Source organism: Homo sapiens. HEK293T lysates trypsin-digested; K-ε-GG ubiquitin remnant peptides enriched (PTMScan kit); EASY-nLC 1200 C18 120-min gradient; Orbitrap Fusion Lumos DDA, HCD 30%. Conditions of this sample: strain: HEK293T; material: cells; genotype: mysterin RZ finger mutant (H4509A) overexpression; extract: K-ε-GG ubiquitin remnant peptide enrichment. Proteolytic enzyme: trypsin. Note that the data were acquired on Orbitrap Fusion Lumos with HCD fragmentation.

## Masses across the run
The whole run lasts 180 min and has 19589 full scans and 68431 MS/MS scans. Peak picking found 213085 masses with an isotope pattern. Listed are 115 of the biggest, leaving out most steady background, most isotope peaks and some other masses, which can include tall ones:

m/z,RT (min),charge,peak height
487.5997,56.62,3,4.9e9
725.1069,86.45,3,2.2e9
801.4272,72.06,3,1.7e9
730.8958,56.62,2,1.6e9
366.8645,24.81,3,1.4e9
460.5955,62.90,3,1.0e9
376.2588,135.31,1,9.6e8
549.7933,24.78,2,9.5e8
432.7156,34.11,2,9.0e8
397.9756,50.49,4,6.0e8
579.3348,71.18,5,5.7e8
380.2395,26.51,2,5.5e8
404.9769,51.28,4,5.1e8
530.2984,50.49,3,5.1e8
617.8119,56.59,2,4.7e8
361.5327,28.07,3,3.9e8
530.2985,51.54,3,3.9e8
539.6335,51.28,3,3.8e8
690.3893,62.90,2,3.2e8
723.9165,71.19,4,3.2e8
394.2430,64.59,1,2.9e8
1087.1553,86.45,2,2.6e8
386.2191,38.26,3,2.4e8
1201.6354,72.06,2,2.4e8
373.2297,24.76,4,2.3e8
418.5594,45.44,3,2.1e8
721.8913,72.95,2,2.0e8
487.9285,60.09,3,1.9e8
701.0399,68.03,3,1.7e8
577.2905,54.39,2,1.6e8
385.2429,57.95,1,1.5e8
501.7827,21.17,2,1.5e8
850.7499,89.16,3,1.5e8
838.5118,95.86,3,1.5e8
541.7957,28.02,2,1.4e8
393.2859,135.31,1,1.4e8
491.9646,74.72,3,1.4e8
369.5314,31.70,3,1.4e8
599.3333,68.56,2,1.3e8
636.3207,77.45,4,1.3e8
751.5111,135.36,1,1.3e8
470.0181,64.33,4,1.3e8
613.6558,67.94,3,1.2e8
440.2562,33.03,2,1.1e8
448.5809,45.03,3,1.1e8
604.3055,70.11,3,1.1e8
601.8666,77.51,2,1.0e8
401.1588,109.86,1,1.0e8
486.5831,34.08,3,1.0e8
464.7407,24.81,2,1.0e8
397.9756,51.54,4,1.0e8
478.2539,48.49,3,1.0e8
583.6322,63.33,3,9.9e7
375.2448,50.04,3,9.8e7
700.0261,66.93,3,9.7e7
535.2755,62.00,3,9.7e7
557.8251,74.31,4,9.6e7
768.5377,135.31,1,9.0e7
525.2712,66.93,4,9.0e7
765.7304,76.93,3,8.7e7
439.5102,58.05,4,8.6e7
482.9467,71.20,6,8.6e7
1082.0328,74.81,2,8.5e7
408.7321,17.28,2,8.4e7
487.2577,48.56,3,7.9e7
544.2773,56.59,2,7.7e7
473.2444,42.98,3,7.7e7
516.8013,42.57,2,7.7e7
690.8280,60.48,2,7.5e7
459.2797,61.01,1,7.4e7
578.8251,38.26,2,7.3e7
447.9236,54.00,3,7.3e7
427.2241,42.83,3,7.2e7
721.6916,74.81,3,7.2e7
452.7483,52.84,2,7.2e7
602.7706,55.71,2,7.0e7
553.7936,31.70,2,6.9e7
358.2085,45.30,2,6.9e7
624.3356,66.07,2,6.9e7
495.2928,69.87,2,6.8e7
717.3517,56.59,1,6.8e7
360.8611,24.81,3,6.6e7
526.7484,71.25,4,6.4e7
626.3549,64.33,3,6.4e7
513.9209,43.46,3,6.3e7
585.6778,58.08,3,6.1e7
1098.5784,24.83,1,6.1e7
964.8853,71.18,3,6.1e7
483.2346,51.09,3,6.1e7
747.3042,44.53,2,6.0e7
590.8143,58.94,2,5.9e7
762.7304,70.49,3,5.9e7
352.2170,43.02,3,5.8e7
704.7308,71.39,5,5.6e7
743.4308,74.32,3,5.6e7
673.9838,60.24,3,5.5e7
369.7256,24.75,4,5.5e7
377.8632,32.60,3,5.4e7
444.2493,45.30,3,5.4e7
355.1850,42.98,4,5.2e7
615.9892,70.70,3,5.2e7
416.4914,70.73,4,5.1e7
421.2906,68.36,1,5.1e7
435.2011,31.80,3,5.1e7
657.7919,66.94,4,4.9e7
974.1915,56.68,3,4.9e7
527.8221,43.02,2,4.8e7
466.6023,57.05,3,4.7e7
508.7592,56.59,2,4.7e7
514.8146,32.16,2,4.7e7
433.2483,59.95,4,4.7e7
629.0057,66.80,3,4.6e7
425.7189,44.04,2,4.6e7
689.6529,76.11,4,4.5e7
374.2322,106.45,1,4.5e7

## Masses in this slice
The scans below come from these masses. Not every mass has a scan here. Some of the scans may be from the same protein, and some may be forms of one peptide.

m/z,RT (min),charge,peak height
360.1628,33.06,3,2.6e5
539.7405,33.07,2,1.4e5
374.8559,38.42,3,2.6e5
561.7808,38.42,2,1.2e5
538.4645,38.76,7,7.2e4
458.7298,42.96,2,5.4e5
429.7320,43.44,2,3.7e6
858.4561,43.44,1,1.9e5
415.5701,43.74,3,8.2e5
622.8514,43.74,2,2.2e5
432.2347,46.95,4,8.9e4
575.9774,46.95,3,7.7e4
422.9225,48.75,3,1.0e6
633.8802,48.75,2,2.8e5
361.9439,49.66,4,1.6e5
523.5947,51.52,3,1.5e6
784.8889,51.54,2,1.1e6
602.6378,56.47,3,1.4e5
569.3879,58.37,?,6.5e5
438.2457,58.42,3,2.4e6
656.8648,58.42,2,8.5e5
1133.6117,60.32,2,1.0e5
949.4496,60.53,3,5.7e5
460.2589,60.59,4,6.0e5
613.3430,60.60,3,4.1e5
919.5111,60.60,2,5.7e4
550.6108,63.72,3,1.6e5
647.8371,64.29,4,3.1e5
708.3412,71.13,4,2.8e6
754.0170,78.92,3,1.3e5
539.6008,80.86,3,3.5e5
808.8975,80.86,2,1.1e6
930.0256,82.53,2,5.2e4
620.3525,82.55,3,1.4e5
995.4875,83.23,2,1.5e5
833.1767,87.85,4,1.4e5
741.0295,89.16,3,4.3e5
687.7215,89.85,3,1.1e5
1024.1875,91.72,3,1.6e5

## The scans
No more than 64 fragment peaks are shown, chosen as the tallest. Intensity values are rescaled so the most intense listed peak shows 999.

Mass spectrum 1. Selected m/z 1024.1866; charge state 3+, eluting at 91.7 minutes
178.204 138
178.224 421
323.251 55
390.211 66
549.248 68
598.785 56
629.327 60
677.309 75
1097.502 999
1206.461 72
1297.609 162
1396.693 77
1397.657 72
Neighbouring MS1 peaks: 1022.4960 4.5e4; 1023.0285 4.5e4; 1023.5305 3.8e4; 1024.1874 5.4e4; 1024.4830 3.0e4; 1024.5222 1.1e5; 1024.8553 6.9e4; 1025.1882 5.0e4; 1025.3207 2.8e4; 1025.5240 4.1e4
Interpretation: EIAEAYLGK[+114.0429]TVTNAVVTVPAYFNDSQR
Posterior probability: 60%
From: Heat shock cognate 71 kDa protein (HSPA8, P11142), if the peptide is right
Peak identities:
178.204 138 none
178.224 421 none
323.251 55 none
390.211 66 y3
549.248 68 y9(2+)
598.785 56 y10(2+)
629.327 60 none
677.309 75 b6
1097.502 999 y9
1206.461 72 none
1297.609 162 y11
1396.693 77 y12
1397.657 72 none

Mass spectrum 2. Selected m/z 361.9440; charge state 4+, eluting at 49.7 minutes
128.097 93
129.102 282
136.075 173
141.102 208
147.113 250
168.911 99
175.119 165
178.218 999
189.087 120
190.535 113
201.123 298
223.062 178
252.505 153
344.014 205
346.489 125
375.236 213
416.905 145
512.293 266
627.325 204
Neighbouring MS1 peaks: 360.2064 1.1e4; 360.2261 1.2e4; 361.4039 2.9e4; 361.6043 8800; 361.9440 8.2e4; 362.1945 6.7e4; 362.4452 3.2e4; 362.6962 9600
Interpretation: unidentified

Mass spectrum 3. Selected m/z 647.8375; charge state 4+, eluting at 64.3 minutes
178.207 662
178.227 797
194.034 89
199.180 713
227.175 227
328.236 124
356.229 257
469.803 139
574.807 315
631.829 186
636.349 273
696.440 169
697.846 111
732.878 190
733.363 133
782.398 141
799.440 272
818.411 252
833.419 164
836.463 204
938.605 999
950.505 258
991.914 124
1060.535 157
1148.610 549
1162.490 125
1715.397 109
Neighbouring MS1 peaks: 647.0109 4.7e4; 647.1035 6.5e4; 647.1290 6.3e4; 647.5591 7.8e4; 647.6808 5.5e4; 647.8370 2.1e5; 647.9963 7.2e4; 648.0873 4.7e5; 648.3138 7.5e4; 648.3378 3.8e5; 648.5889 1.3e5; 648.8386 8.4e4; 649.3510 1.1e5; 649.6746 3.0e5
Interpretation: LIGDAAK[+114.0429]NQVAMNPTNTVFDAKR
Posterior probability: 90%
From: Heat shock cognate 71 kDa protein (HSPA8, P11142)
Peak identities:
178.207 662 none
178.227 797 none
194.034 89 none
199.180 713 a2
227.175 227 b2
328.236 124 none
356.229 257 none
469.803 139 none
574.807 315 y10(2+)
631.829 186 y11(2+)
636.349 273 y5
696.440 169 none
697.846 111 none
732.878 190 none
733.363 133 none
782.398 141 y14(2+)
799.440 272 none
818.411 252 none
833.419 164 none
836.463 204 y7
938.605 999 none
950.505 258 y8
991.914 124 none
1060.535 157 none
1148.610 549 y10
1162.490 125 none
1715.397 109 none

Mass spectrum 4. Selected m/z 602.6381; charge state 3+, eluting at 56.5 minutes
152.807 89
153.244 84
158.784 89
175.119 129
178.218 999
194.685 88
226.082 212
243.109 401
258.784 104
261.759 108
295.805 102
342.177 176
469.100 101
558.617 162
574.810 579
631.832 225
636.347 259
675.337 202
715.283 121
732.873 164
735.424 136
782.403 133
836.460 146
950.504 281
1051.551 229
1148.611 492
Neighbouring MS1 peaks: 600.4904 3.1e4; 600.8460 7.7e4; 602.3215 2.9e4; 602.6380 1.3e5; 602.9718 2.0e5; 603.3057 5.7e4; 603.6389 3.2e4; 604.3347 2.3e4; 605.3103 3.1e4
Compared with scan 3, the neutral mass is about 782.43 Da lighter. Recurring here: scan 3's y5, y7, y8, y10, y10(2+), y11(2+) and y14(2+).
Interpretation: NQVAMNPTNTVFDAKR
Posterior probability: 99%
From: Heat shock cognate 71 kDa protein (HSPA8, P11142)
Peak identities:
152.807 89 none
153.244 84 none
158.784 89 none
175.119 129 y1
178.218 999 none
194.685 88 none
226.082 212 b2-17
243.109 401 b2
258.784 104 none
261.759 108 none
295.805 102 none
342.177 176 b3
469.100 101 none
558.617 162 none
574.810 579 y10(2+)
631.832 225 y11(2+)
636.347 259 y5
675.337 202 none
715.283 121 none
732.873 164 y13(2+)
735.424 136 y6
782.403 133 y14(2+)
836.460 146 y7
950.504 281 y8
1051.551 229 y9
1148.611 492 y10

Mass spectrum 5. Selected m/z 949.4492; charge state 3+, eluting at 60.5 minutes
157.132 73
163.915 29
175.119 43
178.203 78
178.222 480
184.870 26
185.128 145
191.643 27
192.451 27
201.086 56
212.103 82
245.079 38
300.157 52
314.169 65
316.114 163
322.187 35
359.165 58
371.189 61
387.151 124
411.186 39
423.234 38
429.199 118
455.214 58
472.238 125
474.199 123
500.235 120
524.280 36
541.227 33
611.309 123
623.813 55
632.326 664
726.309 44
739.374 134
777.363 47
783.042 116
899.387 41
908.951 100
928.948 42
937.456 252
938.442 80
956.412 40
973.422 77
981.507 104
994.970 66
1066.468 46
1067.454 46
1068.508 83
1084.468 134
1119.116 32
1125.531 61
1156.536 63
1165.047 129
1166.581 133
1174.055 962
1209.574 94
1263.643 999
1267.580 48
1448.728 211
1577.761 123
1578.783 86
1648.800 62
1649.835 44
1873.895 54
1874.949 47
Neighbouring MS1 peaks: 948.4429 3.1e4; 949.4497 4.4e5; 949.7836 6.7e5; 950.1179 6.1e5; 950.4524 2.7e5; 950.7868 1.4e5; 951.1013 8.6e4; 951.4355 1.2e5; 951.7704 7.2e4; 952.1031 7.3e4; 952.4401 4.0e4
Interpretation: LAEDAPNFDGPAAEGQPGQK[+114.0429]QSTTFR
Posterior probability: 99%
From: Eukaryotic translation initiation factor 4 gamma 2 (EIF4G2, P78344)
Peak identities:
157.132 73 a2
163.915 29 none
175.119 43 y1
178.203 78 none
178.222 480 none
184.870 26 none
185.128 145 b2
191.643 27 none
192.451 27 none
201.086 56 int(AE)
212.103 82 int(PN)
245.079 38 int(ED)
300.157 52 none
314.169 65 b3
316.114 163 int(AED)
322.187 35 y2
359.165 58 none
371.189 61 none
387.151 124 int(AEDA)
411.186 39 b4-18
423.234 38 y3
429.199 118 b4
455.214 58 none
472.238 125 a5
474.199 123 int(PNFD)
500.235 120 b5
524.280 36 y4
541.227 33 none
611.309 123 y5
623.813 55 y10-17(2+)
632.326 664 y10(2+)
726.309 44 none
739.374 134 y6
777.363 47 none
783.042 116 none
899.387 41 none
908.951 100 y16(2+)
928.948 42 y17-17(2+)
937.456 252 y17(2+)
938.442 80 none
956.412 40 b9-17
973.422 77 b9
981.507 104 y7
994.970 66 y18(2+)
1066.468 46 none
1067.454 46 none
1068.508 83 y19(2+)
1084.468 134 none
1119.116 32 none
1125.531 61 y20(2+)
1156.536 63 none
1165.047 129 y21-18(2+)
1166.581 133 y9
1174.055 962 y21(2+)
1209.574 94 y22(2+)
1263.643 999 y10
1267.580 48 none
1448.728 211 y12
1577.761 123 y13
1578.783 86 none
1648.800 62 y14
1649.835 44 none
1873.895 54 y17
1874.949 47 none

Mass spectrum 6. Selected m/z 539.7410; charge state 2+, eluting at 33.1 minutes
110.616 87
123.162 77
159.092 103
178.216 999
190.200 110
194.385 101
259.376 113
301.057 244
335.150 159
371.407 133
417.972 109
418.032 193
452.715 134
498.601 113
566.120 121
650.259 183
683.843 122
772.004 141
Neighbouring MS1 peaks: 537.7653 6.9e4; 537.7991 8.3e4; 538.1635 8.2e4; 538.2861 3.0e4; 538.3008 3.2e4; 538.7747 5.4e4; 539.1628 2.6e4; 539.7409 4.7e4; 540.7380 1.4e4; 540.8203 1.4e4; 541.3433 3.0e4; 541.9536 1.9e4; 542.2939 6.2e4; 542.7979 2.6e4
Interpretation: WK[+114.0429]AEDC[+57.0215]R
Posterior probability: 90%
From: EKC/KEOPS complex subunit LAGE3 (LAGE3, Q14657)
Peak identities:
110.616 87 none
123.162 77 none
159.092 103 imm(W)
178.216 999 none
190.200 110 none
194.385 101 none
259.376 113 none
301.057 244 none
335.150 159 y2
371.407 133 none
417.972 109 none
418.032 193 none
452.715 134 none
498.601 113 none
566.120 121 none
650.259 183 y5
683.843 122 none
772.004 141 none

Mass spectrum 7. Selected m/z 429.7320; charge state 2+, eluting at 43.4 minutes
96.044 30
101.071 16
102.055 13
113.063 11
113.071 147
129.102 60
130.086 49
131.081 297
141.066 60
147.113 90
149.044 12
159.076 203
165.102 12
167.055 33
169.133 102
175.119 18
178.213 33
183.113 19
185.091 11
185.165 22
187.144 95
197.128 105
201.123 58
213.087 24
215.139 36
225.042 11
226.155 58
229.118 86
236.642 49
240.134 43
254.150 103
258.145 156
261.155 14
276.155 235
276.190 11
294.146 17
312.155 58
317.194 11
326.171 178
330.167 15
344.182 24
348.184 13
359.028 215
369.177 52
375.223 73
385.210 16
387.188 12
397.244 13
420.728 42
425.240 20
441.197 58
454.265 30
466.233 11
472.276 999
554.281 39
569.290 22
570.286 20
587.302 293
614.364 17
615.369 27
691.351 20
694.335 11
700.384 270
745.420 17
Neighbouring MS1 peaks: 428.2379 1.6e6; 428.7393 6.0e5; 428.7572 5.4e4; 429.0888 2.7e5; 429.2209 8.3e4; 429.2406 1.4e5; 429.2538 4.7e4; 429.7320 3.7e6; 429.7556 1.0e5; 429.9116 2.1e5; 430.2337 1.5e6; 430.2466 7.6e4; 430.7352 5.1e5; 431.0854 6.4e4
Interpretation: GTLDPVEK
Posterior probability: 99%
From: Heat shock cognate 71 kDa protein (HSPA8, P11142)
Peak identities:
96.044 30 none
101.071 16 none
102.055 13 imm(E)
113.063 11 none
113.071 147 none
129.102 60 y1-18
130.086 49 y1-17
131.081 297 a2
141.066 60 b2-18
147.113 90 y1
149.044 12 none
159.076 203 b2
165.102 12 none
167.055 33 none
169.133 102 int(PV-28)
175.119 18 none
178.213 33 none
183.113 19 none
185.091 11 int(DP-28)
185.165 22 none
187.144 95 int(TL-28)
197.128 105 int(PV)
201.123 58 int(LD-28)
213.087 24 int(DP)
215.139 36 int(TL)
225.042 11 none
226.155 58 none
229.118 86 int(LD)
236.642 49 y4(2+)
240.134 43 none
254.150 103 b3-18
258.145 156 y2-18
261.155 14 none
276.155 235 y2
276.190 11 none
294.146 17 none
312.155 58 int(DPV)
317.194 11 none
326.171 178 int(LDP)
330.167 15 int(TLD)
344.182 24 none
348.184 13 none
359.028 215 none
369.177 52 b4-18
375.223 73 y3
385.210 16 none
387.188 12 b4
397.244 13 none
420.728 42 p-18(2+)
425.240 20 int(LDPV)
441.197 58 int(DPVE)
454.265 30 y4-18
466.233 11 b5-18
472.276 999 y4
554.281 39 none
569.290 22 y5-18
570.286 20 none
587.302 293 y5
614.364 17 none
615.369 27 none
691.351 20 none
694.335 11 b7-18
700.384 270 y6
745.420 17 none

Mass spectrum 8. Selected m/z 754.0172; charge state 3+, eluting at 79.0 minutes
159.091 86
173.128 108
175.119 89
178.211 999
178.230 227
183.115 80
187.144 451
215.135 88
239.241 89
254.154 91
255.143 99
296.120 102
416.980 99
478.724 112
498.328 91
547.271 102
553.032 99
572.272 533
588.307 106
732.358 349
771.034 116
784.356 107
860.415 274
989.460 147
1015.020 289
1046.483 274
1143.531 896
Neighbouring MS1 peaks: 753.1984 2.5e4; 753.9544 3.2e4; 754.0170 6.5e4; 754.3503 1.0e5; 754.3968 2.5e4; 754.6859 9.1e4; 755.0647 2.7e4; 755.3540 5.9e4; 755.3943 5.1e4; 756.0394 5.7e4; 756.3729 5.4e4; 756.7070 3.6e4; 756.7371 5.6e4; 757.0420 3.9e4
Interpretation: YK[+114.0429]YWFSQPGEQGQWWR
Posterior probability: 90%
From: Lipase maturation factor 2 (LMF2, Q9BU23)
Peak identities:
159.091 86 imm(W)
173.128 108 none
175.119 89 y1
178.211 999 none
178.230 227 none
183.115 80 none
187.144 451 none
215.135 88 none
239.241 89 none
254.154 91 none
255.143 99 none
296.120 102 none
416.980 99 none
478.724 112 none
498.328 91 none
547.271 102 y3
553.032 99 none
572.272 533 y9(2+)
588.307 106 none
732.358 349 y5
771.034 116 none
784.356 107 b12-18(2+)
860.415 274 y6
989.460 147 b6
1015.020 289 none
1046.483 274 y8
1143.531 896 y9

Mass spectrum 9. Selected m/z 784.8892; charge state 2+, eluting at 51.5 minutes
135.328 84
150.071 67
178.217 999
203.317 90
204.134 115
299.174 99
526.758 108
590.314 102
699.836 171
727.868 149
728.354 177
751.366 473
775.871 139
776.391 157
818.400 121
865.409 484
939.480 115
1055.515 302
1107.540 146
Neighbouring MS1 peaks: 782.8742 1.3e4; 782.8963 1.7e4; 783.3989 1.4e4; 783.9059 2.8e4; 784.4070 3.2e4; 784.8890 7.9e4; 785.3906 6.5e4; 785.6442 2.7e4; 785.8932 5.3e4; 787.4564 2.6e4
Interpretation: IGGSFK[+114.0429]NPSSFEGK
Posterior probability: 90%
From: Lathosterol oxidase (SC5D, O75845)
Peak identities:
135.328 84 none
150.071 67 none
178.217 999 none
203.317 90 none
204.134 115 y2
299.174 99 none
526.758 108 none
590.314 102 none
699.836 171 y12(2+)
727.868 149 none
728.354 177 y13(2+)
751.366 473 y7
775.871 139 p-18(2+)
776.391 157 none
818.400 121 b7
865.409 484 y8
939.480 115 none
1055.515 302 none
1107.540 146 y9

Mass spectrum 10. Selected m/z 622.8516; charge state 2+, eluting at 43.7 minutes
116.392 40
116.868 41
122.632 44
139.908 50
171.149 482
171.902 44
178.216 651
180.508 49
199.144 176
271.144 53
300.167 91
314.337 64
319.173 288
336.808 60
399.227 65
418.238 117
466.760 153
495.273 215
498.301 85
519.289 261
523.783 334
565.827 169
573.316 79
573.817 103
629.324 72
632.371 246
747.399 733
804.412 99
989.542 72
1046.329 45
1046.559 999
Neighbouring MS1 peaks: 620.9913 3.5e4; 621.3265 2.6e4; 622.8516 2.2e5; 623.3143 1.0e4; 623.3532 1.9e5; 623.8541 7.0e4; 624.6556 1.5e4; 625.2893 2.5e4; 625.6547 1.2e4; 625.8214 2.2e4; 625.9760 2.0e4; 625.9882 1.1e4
Interpretation: VVGK[+114.0429]DLTVSGR
Posterior probability: 99%
From: EKC/KEOPS complex subunit LAGE3 (LAGE3, Q14657)
Peak identities:
116.392 40 none
116.868 41 none
122.632 44 none
139.908 50 none
171.149 482 a2
171.902 44 none
178.216 651 none
180.508 49 none
199.144 176 b2
271.144 53 none
300.167 91 int(GK[+114.0429])
314.337 64 none
319.173 288 y3
336.808 60 none
399.227 65 none
418.238 117 y4
466.760 153 none
495.273 215 y8(2+)
498.301 85 b4
519.289 261 y5
523.783 334 y9(2+)
565.827 169 none
573.316 79 y10(2+)
573.817 103 y10(2+) isotope
629.324 72 none
632.371 246 y6
747.399 733 y7
804.412 99 none
989.542 72 y8
1046.329 45 none
1046.559 999 y9

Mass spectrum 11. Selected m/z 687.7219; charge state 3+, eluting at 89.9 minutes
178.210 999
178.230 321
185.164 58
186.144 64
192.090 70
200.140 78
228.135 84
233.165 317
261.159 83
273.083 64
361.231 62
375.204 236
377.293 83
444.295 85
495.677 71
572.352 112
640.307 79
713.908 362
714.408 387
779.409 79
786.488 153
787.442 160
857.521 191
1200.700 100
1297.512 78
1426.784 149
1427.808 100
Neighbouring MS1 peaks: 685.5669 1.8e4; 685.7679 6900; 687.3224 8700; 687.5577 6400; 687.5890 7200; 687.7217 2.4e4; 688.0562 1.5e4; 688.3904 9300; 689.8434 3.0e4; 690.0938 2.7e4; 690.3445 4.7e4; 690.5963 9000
Interpretation: FINLFPETK[+114.0429]ATIQGVLR
Posterior probability: 99%
From: AP-2 complex subunit alpha-1 (AP2A1, O95782)
Peak identities:
178.210 999 none
178.230 321 none
185.164 58 none
186.144 64 none
192.090 70 none
200.140 78 int(IN-28)
228.135 84 int(IN)
233.165 317 a2
261.159 83 b2
273.083 64 none
361.231 62 none
375.204 236 b3
377.293 83 none
444.295 85 y4
495.677 71 none
572.352 112 y5
640.307 79 none
713.908 362 y12(2+)
714.408 387 b6-18
779.409 79 none
786.488 153 y7
787.442 160 y13(2+)
857.521 191 y8
1200.700 100 y10
1297.512 78 none
1426.784 149 y12
1427.808 100 none

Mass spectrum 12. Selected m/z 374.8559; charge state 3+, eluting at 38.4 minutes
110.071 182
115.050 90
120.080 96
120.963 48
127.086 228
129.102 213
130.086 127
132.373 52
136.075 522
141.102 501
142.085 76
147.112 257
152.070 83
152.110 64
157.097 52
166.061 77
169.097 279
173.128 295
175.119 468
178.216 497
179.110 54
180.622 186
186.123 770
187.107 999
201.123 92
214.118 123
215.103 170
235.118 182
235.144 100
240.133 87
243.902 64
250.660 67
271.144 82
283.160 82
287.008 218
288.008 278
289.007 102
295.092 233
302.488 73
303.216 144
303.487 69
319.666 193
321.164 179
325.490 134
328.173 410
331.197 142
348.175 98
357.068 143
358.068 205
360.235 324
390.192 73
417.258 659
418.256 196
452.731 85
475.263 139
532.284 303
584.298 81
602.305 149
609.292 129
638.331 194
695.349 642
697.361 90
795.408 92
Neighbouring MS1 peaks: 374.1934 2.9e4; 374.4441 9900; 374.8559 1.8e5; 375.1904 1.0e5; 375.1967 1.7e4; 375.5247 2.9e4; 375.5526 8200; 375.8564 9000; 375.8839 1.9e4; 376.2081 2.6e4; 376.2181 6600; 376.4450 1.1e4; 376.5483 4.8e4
Interpretation: NVDVYDK[+114.0429]R
Posterior probability: 98%
From: Eukaryotic translation initiation factor 4 gamma 2 (EIF4G2, P78344)
Peak identities:
110.071 182 none
115.050 90 none
120.080 96 none
120.963 48 none
127.086 228 none
129.102 213 none
130.086 127 none
132.373 52 none
136.075 522 imm(Y)
141.102 501 none
142.085 76 none
147.112 257 none
152.070 83 none
152.110 64 none
157.097 52 none
166.061 77 none
169.097 279 none
173.128 295 none
175.119 468 y1
178.216 497 none
179.110 54 none
180.622 186 none
186.123 770 a2
187.107 999 none
201.123 92 none
214.118 123 b2
215.103 170 none
235.118 182 none
235.144 100 none
240.133 87 none
243.902 64 none
250.660 67 none
271.144 82 none
283.160 82 none
287.008 218 none
288.008 278 none
289.007 102 none
295.092 233 none
302.488 73 none
303.216 144 none
303.487 69 none
319.666 193 none
321.164 179 none
325.490 134 none
328.173 410 none
331.197 142 none
348.175 98 y4(2+)
357.068 143 none
358.068 205 none
360.235 324 none
390.192 73 none
417.258 659 y2
418.256 196 none
452.731 85 none
475.263 139 none
532.284 303 y3
584.298 81 none
602.305 149 none
609.292 129 none
638.331 194 none
695.349 642 y4
697.361 90 none
795.408 92 none

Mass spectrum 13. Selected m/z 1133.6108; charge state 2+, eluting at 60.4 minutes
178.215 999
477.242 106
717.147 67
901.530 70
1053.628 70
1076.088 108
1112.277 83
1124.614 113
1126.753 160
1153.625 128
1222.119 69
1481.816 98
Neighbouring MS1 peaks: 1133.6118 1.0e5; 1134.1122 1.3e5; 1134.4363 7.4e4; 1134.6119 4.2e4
Interpretation: DAK[+114.0429]LDKSQIHDIVLVGGSTR
Posterior probability: 50%
Not ruled out: DAKLDK[+114.0429]SQIHDIVLVGGSTR (confidence 40%)
From: Heat shock cognate 71 kDa protein (HSPA8, P11142)
Peak identities, assuming the first:
178.215 999 none
477.242 106 y5
717.147 67 none
901.530 70 y9
1053.628 70 none
1076.088 108 y19(2+)
1112.277 83 none
1124.614 113 p-18(2+)
1126.753 160 none
1153.625 128 y11
1222.119 69 none
1481.816 98 y14

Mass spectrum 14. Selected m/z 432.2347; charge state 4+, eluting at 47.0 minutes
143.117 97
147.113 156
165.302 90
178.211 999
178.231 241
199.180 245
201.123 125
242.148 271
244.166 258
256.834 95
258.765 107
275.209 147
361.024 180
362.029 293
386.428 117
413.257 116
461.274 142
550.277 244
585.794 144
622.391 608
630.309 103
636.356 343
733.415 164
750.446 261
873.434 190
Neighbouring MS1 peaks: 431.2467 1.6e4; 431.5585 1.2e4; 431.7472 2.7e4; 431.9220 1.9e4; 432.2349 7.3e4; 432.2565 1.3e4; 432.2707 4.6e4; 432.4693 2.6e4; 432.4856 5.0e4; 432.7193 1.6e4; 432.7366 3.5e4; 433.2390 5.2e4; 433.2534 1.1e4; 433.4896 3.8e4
Interpretation: LTK[+114.0429]VAPEGWKEEPK
Posterior probability: 90%
From: Tyrosine-protein phosphatase non-receptor type 13 (PTPN13, Q12923)
Peak identities:
143.117 97 none
147.113 156 y1
165.302 90 none
178.211 999 none
178.231 241 none
199.180 245 none
201.123 125 none
242.148 271 none
244.166 258 y2
256.834 95 none
258.765 107 none
275.209 147 none
361.024 180 none
362.029 293 none
386.428 117 none
413.257 116 none
461.274 142 none
550.277 244 y9(2+)
585.794 144 y10(2+)
622.391 608 none
630.309 103 none
636.356 343 none
733.415 164 none
750.446 261 none
873.434 190 none

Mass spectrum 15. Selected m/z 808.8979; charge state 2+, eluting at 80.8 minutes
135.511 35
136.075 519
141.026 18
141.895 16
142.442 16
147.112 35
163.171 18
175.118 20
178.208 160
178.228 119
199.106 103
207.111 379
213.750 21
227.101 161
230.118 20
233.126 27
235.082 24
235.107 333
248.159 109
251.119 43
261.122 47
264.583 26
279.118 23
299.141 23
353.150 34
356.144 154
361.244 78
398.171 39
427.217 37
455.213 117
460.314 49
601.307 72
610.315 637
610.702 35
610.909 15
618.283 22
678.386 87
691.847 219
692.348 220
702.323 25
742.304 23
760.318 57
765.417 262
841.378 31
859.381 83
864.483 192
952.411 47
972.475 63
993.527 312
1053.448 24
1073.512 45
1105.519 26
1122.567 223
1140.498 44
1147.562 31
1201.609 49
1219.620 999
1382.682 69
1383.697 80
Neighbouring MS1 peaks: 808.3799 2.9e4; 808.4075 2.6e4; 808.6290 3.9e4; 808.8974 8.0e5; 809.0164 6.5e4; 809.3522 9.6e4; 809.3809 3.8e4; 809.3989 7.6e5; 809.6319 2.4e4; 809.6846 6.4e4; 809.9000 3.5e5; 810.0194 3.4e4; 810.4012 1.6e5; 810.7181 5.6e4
Interpretation: SFYPEEVSSMVLTK
Posterior probability: 99%
From: Heat shock cognate 71 kDa protein (HSPA8, P11142)
Peak identities:
135.511 35 none
136.075 519 imm(Y)
141.026 18 none
141.895 16 none
142.442 16 none
147.112 35 y1
163.171 18 none
175.118 20 none
178.208 160 none
178.228 119 none
199.106 103 int(PE-28)
207.111 379 a2
213.750 21 none
227.101 161 int(PE)
230.118 20 none
233.126 27 none
235.082 24 none
235.107 333 b2
248.159 109 y2
251.119 43 none
261.122 47 int(YP)
264.583 26 none
279.118 23 none
299.141 23 none
353.150 34 none
356.144 154 int(PEE)
361.244 78 y3
398.171 39 b3
427.217 37 none
455.213 117 int(PEEV)
460.314 49 y4
601.307 72 y11-18(2+)
610.315 637 y11(2+)
610.702 35 none
610.909 15 none
618.283 22 none
678.386 87 y6
691.847 219 y12(2+)
692.348 220 y12(2+) isotope
702.323 25 none
742.304 23 none
760.318 57 none
765.417 262 y7
841.378 31 none
859.381 83 none
864.483 192 y8
952.411 47 none
972.475 63 none
993.527 312 y9
1053.448 24 none
1073.512 45 none
1105.519 26 none
1122.567 223 y10
1140.498 44 none
1147.562 31 none
1201.609 49 y11-18
1219.620 999 y11
1382.682 69 y12
1383.697 80 none

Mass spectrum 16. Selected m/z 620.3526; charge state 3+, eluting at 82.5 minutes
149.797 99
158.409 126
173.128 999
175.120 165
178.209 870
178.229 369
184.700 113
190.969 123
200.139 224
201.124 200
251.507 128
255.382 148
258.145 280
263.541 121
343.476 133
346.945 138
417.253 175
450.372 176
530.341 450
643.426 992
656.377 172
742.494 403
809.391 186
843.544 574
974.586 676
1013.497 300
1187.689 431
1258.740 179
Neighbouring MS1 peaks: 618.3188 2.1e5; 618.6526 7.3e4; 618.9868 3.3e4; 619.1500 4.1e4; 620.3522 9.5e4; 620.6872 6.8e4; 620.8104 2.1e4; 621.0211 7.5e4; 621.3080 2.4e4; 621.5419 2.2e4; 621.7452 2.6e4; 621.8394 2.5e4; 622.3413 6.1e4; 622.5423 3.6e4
Interpretation: SLGIETAGGVMTVLIK[+114.0429]R
Posterior probability: 99%
From: Heat shock cognate 71 kDa protein (HSPA8, P11142)
Peak identities:
149.797 99 none
158.409 126 none
173.128 999 a2
175.120 165 y1
178.209 870 none
178.229 369 none
184.700 113 none
190.969 123 none
200.139 224 none
201.124 200 b2
251.507 128 none
255.382 148 none
258.145 280 b3
263.541 121 none
343.476 133 none
346.945 138 none
417.253 175 y2
450.372 176 none
530.341 450 y3
643.426 992 y4
656.377 172 none
742.494 403 y5
809.391 186 none
843.544 574 y6
974.586 676 y7
1013.497 300 none
1187.689 431 y10
1258.740 179 y11

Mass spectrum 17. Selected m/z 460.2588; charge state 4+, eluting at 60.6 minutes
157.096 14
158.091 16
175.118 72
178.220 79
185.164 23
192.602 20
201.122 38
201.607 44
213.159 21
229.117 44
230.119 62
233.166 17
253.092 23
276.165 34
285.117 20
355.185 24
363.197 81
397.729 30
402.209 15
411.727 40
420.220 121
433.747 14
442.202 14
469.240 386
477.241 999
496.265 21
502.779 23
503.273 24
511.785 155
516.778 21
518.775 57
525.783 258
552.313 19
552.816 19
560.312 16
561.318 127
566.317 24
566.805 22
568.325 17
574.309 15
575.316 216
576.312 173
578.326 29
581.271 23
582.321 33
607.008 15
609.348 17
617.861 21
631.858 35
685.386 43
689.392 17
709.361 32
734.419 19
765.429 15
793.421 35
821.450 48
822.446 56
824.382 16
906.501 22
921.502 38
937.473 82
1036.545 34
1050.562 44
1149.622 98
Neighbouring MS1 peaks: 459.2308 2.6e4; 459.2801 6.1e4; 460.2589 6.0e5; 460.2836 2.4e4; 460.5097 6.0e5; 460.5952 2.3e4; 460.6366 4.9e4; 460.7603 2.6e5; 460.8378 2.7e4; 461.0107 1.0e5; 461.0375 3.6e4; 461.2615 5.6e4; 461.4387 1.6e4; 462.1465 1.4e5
Interpretation: LDKSQIHDIVLVGGSTR
Posterior probability: 99%
From: Heat shock cognate 71 kDa protein (HSPA8, P11142)
Peak identities:
157.096 14 int(VG)
158.091 16 y1-17
175.118 72 y1
178.220 79 none
185.164 23 int(IV-28)
192.602 20 none
201.122 38 a2
201.607 44 y4-18(2+)
213.159 21 int(IV)
229.117 44 b2
230.119 62 y5-18(2+)
233.166 17 none
253.092 23 int(HD)
276.165 34 y2
285.117 20 none
355.185 24 none
363.197 81 y3
397.729 30 none
402.209 15 y4-18
411.727 40 b7(2+)
420.220 121 y4
433.747 14 none
442.202 14 none
469.240 386 b8(2+)
477.241 999 y5
496.265 21 none
502.779 23 none
503.273 24 none
511.785 155 none
516.778 21 b9-18(2+)
518.775 57 none
525.783 258 b9(2+)
552.313 19 none
552.816 19 none
560.312 16 none
561.318 127 none
566.317 24 b10-18(2+)
566.805 22 b10-17(2+)
568.325 17 none
574.309 15 none
575.316 216 b10(2+)
576.312 173 y6
578.326 29 none
581.271 23 none
582.321 33 none
607.008 15 none
609.348 17 none
617.861 21 none
631.858 35 b11(2+)
685.386 43 b6
689.392 17 y7
709.361 32 none
734.419 19 none
765.429 15 none
793.421 35 none
821.450 48 none
822.446 56 b7
824.382 16 none
906.501 22 none
921.502 38 none
937.473 82 b8
1036.545 34 none
1050.562 44 b9
1149.622 98 b10

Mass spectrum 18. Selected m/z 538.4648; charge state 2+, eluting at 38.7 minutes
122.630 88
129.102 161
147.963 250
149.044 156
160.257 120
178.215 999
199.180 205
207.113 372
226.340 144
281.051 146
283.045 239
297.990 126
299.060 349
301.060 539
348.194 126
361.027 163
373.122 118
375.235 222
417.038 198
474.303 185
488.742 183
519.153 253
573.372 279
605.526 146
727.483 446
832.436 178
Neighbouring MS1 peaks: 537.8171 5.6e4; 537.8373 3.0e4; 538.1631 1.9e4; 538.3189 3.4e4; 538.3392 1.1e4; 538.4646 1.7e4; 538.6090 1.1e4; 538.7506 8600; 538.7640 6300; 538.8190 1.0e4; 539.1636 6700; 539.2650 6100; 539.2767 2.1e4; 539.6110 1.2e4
Interpretation: no confident match

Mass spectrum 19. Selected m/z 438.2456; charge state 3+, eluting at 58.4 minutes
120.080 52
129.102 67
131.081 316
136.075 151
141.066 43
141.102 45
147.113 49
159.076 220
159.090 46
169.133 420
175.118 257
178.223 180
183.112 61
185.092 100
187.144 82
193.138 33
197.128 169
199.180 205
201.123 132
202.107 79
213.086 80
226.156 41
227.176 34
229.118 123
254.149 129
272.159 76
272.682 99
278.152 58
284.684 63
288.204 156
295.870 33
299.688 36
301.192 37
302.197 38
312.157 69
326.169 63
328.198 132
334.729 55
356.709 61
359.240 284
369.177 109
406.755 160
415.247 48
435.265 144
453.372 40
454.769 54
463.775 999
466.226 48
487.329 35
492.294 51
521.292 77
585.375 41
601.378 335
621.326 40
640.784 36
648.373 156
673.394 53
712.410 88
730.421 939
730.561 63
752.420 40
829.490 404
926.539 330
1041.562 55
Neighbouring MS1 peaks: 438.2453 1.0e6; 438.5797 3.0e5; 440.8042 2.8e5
Against scan 7, this peptide measures about 454.27 Da heavier. Shared peaks include that scan's b2. Moved by the same mass, divided by the ion's charge: that scan's y1 to 601.38 (y4 here), y2 to 730.42 (y5 here), y3 to 829.49 (y6 here), y4 to 926.54 (y7 here), y4(2+) to 463.78 (y7(2+) here).
Interpretation: GTLDPVEK[+114.0429]ALR
Posterior probability: 99%
From: Heat shock cognate 71 kDa protein (HSPA8, P11142)
Peak identities:
120.080 52 none
129.102 67 none
131.081 316 a2
136.075 151 none
141.066 43 b2-18
141.102 45 none
147.113 49 none
159.076 220 b2
159.090 46 none
169.133 420 int(PV-28)
175.118 257 y1
178.223 180 none
183.112 61 none
185.092 100 int(DP-28)
187.144 82 none
193.138 33 none
197.128 169 int(PV)
199.180 205 none
201.123 132 int(LD-28)
202.107 79 none
213.086 80 int(DP)
226.156 41 none
227.176 34 none
229.118 123 int(LD)
254.149 129 b3-18
272.159 76 b3
272.682 99 none
278.152 58 none
284.684 63 none
288.204 156 y2
295.870 33 none
299.688 36 none
301.192 37 y4(2+)
302.197 38 none
312.157 69 int(DPV)
326.169 63 int(LDP)
328.198 132 none
334.729 55 none
356.709 61 y5-18(2+)
359.240 284 y3
369.177 109 b4-18
406.755 160 none
415.247 48 y6(2+)
435.265 144 none
453.372 40 none
454.769 54 y7-18(2+)
463.775 999 y7(2+)
466.226 48 b5-18
487.329 35 none
492.294 51 none
521.292 77 y8(2+)
585.375 41 none
601.378 335 y4
621.326 40 none
640.784 36 none
648.373 156 none
673.394 53 none
712.410 88 y5-18
730.421 939 y5
730.561 63 none
752.420 40 none
829.490 404 y6
926.539 330 y7
1041.562 55 y8

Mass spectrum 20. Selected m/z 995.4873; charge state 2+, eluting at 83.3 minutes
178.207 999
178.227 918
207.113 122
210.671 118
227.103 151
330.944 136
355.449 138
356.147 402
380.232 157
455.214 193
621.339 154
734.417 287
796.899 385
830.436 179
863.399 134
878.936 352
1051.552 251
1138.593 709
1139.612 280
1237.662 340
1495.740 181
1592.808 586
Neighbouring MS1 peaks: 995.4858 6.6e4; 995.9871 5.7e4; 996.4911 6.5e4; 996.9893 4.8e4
Relative to scan 15, the neutral mass is about 373.18 Da heavier. Shifted by that mass: scan 15's y2 to 621.34 (y4 here), y3 to 734.42 (y5 here), y6 to 1051.55 (y8 here), y7 to 1138.59 (y9 here), y8 to 1237.66 (y10 here).
Interpretation: SFYPEEVSSMVLTK[+114.0429]MK
Posterior probability: 85%
Not ruled out: SFYPEEVSSMVLTKMK[+114.0429] (confidence 5%)
From: Heat shock cognate 71 kDa protein (HSPA8, P11142)
Peak identities, assuming the first:
178.207 999 none
178.227 918 none
207.113 122 a2
210.671 118 none
227.103 151 int(PE)
330.944 136 none
355.449 138 none
356.147 402 int(PEE)
380.232 157 none
455.214 193 int(PEEV)
621.339 154 y4
734.417 287 y5
796.899 385 y13(2+)
830.436 179 none
863.399 134 none
878.936 352 none
1051.552 251 y8
1138.593 709 y9
1139.612 280 none
1237.662 340 y10
1495.740 181 y12
1592.808 586 y13

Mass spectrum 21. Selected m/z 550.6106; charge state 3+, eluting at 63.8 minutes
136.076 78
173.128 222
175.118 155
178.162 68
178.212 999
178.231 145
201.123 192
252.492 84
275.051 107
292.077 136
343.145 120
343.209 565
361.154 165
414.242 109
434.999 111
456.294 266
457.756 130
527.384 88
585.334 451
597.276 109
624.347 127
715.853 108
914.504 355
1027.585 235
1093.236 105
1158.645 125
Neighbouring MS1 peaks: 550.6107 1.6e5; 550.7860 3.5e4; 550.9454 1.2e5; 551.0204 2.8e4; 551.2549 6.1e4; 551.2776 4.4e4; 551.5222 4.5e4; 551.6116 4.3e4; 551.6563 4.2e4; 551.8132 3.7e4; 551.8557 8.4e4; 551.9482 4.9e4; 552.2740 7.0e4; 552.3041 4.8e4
Interpretation: MC[+57.0215]SLMLSK[+114.0429]ELPAR
Posterior probability: 99%
From: Eukaryotic translation initiation factor 4 gamma 2 (EIF4G2, P78344)
Peak identities:
136.076 78 none
173.128 222 int(SL-28)
175.118 155 y1
178.162 68 none
178.212 999 none
178.231 145 none
201.123 192 int(SL)
252.492 84 none
275.051 107 none
292.077 136 b2
343.145 120 int(C[+57.0215]SL-18)
343.209 565 y3
361.154 165 int(C[+57.0215]SL)
414.242 109 y6(2+)
434.999 111 none
456.294 266 y4
457.756 130 y7(2+)
527.384 88 none
585.334 451 y5
597.276 109 none
624.347 127 none
715.853 108 none
914.504 355 y7
1027.585 235 y8
1093.236 105 none
1158.645 125 y9

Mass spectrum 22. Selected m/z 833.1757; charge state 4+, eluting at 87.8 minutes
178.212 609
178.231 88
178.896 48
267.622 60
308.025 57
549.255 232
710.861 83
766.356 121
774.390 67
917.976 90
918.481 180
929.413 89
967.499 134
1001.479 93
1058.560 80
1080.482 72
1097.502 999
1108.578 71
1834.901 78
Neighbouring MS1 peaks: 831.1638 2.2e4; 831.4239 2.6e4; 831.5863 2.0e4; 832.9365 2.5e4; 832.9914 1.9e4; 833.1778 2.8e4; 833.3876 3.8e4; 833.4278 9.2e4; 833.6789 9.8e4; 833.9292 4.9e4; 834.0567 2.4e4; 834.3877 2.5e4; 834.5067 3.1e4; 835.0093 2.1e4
Interpretation: MK[+114.0429]EIAEAYLGKTVTNAVVTVPAYFNDSQR
Posterior probability: 30%
Not ruled out: MKEIAEAYLGK[+114.0429]TVTNAVVTVPAYFNDSQR (confidence 25%)
From: Heat shock cognate 71 kDa protein (HSPA8, P11142), if the peptide is right
Peak identities, assuming the first:
178.212 609 none
178.231 88 none
178.896 48 none
267.622 60 none
308.025 57 none
549.255 232 y9(2+)
710.861 83 none
766.356 121 y6
774.390 67 none
917.976 90 b16(2+)
918.481 180 b16(2+) isotope
929.413 89 y7
967.499 134 b17(2+)
1001.479 93 none
1058.560 80 b19-18(2+)
1080.482 72 y9-17
1097.502 999 y9
1108.578 71 b20-17(2+)
1834.901 78 none

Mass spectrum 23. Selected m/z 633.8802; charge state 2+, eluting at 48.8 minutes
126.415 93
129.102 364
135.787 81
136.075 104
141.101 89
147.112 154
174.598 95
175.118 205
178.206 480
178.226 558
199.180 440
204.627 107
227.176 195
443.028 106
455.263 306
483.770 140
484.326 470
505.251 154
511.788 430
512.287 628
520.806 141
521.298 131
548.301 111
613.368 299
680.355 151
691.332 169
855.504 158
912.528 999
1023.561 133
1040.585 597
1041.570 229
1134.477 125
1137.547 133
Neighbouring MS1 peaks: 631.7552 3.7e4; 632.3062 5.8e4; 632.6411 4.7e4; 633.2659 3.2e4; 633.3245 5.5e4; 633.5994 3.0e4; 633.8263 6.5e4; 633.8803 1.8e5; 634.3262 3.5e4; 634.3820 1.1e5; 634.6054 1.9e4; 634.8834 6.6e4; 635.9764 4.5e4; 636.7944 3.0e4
Interpretation: LLQGK[+114.0429]EPVIR
Posterior probability: 99%
From: Lipase maturation factor 2 (LMF2, Q9BU23)
Peak identities:
126.415 93 none
129.102 364 none
135.787 81 none
136.075 104 none
141.101 89 none
147.112 154 none
174.598 95 none
175.118 205 y1
178.206 480 none
178.226 558 none
199.180 440 a2
204.627 107 none
227.176 195 b2
443.028 106 none
455.263 306 none
483.770 140 none
484.326 470 y4
505.251 154 none
511.788 430 y8-18(2+)
512.287 628 y8-17(2+)
520.806 141 none
521.298 131 none
548.301 111 none
613.368 299 y5
680.355 151 none
691.332 169 none
855.504 158 y6
912.528 999 y7
1023.561 133 y8-17
1040.585 597 y8
1041.570 229 none
1134.477 125 none
1137.547 133 none

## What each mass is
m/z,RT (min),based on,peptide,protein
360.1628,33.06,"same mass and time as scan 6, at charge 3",WK[+114.0429]AEDC[+57.0215]R,LAGE3
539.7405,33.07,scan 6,WK[+114.0429]AEDC[+57.0215]R,LAGE3
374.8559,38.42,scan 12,NVDVYDK[+114.0429]R,EIF4G2
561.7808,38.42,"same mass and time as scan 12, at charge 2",NVDVYDK[+114.0429]R,EIF4G2
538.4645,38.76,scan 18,not assigned,-
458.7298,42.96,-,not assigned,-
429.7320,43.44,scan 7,GTLDPVEK,HSPA8
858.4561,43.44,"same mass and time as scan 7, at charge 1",GTLDPVEK,HSPA8
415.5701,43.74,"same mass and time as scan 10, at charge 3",VVGK[+114.0429]DLTVSGR,LAGE3
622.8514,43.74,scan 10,VVGK[+114.0429]DLTVSGR,LAGE3
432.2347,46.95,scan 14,LTK[+114.0429]VAPEGWKEEPK,PTPN13
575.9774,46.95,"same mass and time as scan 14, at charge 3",LTK[+114.0429]VAPEGWKEEPK,PTPN13
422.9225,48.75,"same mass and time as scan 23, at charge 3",LLQGK[+114.0429]EPVIR,LMF2
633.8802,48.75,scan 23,LLQGK[+114.0429]EPVIR,LMF2
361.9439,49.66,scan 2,not assigned,-
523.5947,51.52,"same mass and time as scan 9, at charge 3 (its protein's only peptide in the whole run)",IGGSFK[+114.0429]NPSSFEGK,SC5D (rests on one peptide)
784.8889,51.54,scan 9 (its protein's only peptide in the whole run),IGGSFK[+114.0429]NPSSFEGK,SC5D (rests on one peptide)
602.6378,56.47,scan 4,NQVAMNPTNTVFDAKR,HSPA8
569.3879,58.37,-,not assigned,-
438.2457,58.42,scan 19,GTLDPVEK[+114.0429]ALR,HSPA8
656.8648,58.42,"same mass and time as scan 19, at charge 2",GTLDPVEK[+114.0429]ALR,HSPA8
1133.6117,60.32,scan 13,DAK[+114.0429]LDKSQIHDIVLVGGSTR (site uncertain),HSPA8
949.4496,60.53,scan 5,LAEDAPNFDGPAAEGQPGQK[+114.0429]QSTTFR,EIF4G2
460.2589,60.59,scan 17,LDKSQIHDIVLVGGSTR,HSPA8
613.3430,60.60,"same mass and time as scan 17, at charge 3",LDKSQIHDIVLVGGSTR,HSPA8
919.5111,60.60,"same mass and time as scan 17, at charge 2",LDKSQIHDIVLVGGSTR,HSPA8
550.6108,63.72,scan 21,MC[+57.0215]SLMLSK[+114.0429]ELPAR,EIF4G2
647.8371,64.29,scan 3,LIGDAAK[+114.0429]NQVAMNPTNTVFDAKR,HSPA8
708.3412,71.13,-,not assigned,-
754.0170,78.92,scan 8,YK[+114.0429]YWFSQPGEQGQWWR,LMF2
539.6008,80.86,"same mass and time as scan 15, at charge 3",SFYPEEVSSMVLTK,HSPA8
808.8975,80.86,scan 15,SFYPEEVSSMVLTK,HSPA8
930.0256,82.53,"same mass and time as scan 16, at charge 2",SLGIETAGGVMTVLIK[+114.0429]R,HSPA8
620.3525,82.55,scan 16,SLGIETAGGVMTVLIK[+114.0429]R,HSPA8
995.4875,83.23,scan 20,SFYPEEVSSMVLTK[+114.0429]MK (site uncertain),HSPA8
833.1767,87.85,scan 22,MK[+114.0429]EIAEAYLGKTVTNAVVTVPAYFNDSQR (only a guess),"HSPA8, if the peptide is right"
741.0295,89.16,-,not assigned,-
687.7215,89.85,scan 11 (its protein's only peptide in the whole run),FINLFPETK[+114.0429]ATIQGVLR,AP2A1 (rests on one peptide)
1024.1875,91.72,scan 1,EIAEAYLGK[+114.0429]TVTNAVVTVPAYFNDSQR (uncertain),"HSPA8, if the peptide is right"

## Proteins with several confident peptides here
- Scans 3, 4, 7, 13, 15, 16, 17, 19 and 20: 9 peptides of Heat shock cognate 71 kDa protein (HSPA8, P11142). These scans cover residues 50-72, 113-128, 312-342 and 400-416 of its 646 residues. Scans 1 and 22 may belong here too.
- Scans 5, 12 and 21: 3 peptides of Eukaryotic translation initiation factor 4 gamma 2 (EIF4G2, P78344). These scans cover residues 139-164, 181-188 and 281-293 of its 907 residues.
- Scans 6 and 10: 2 peptides of EKC/KEOPS complex subunit LAGE3 (LAGE3, Q14657). These scans cover residues 92-102 and 108-114 of its 143 residues.
- Scans 8 and 23: 2 peptides of Lipase maturation factor 2 (LMF2, Q9BU23). These scans cover residues 529-538 and 562-577 of its 707 residues.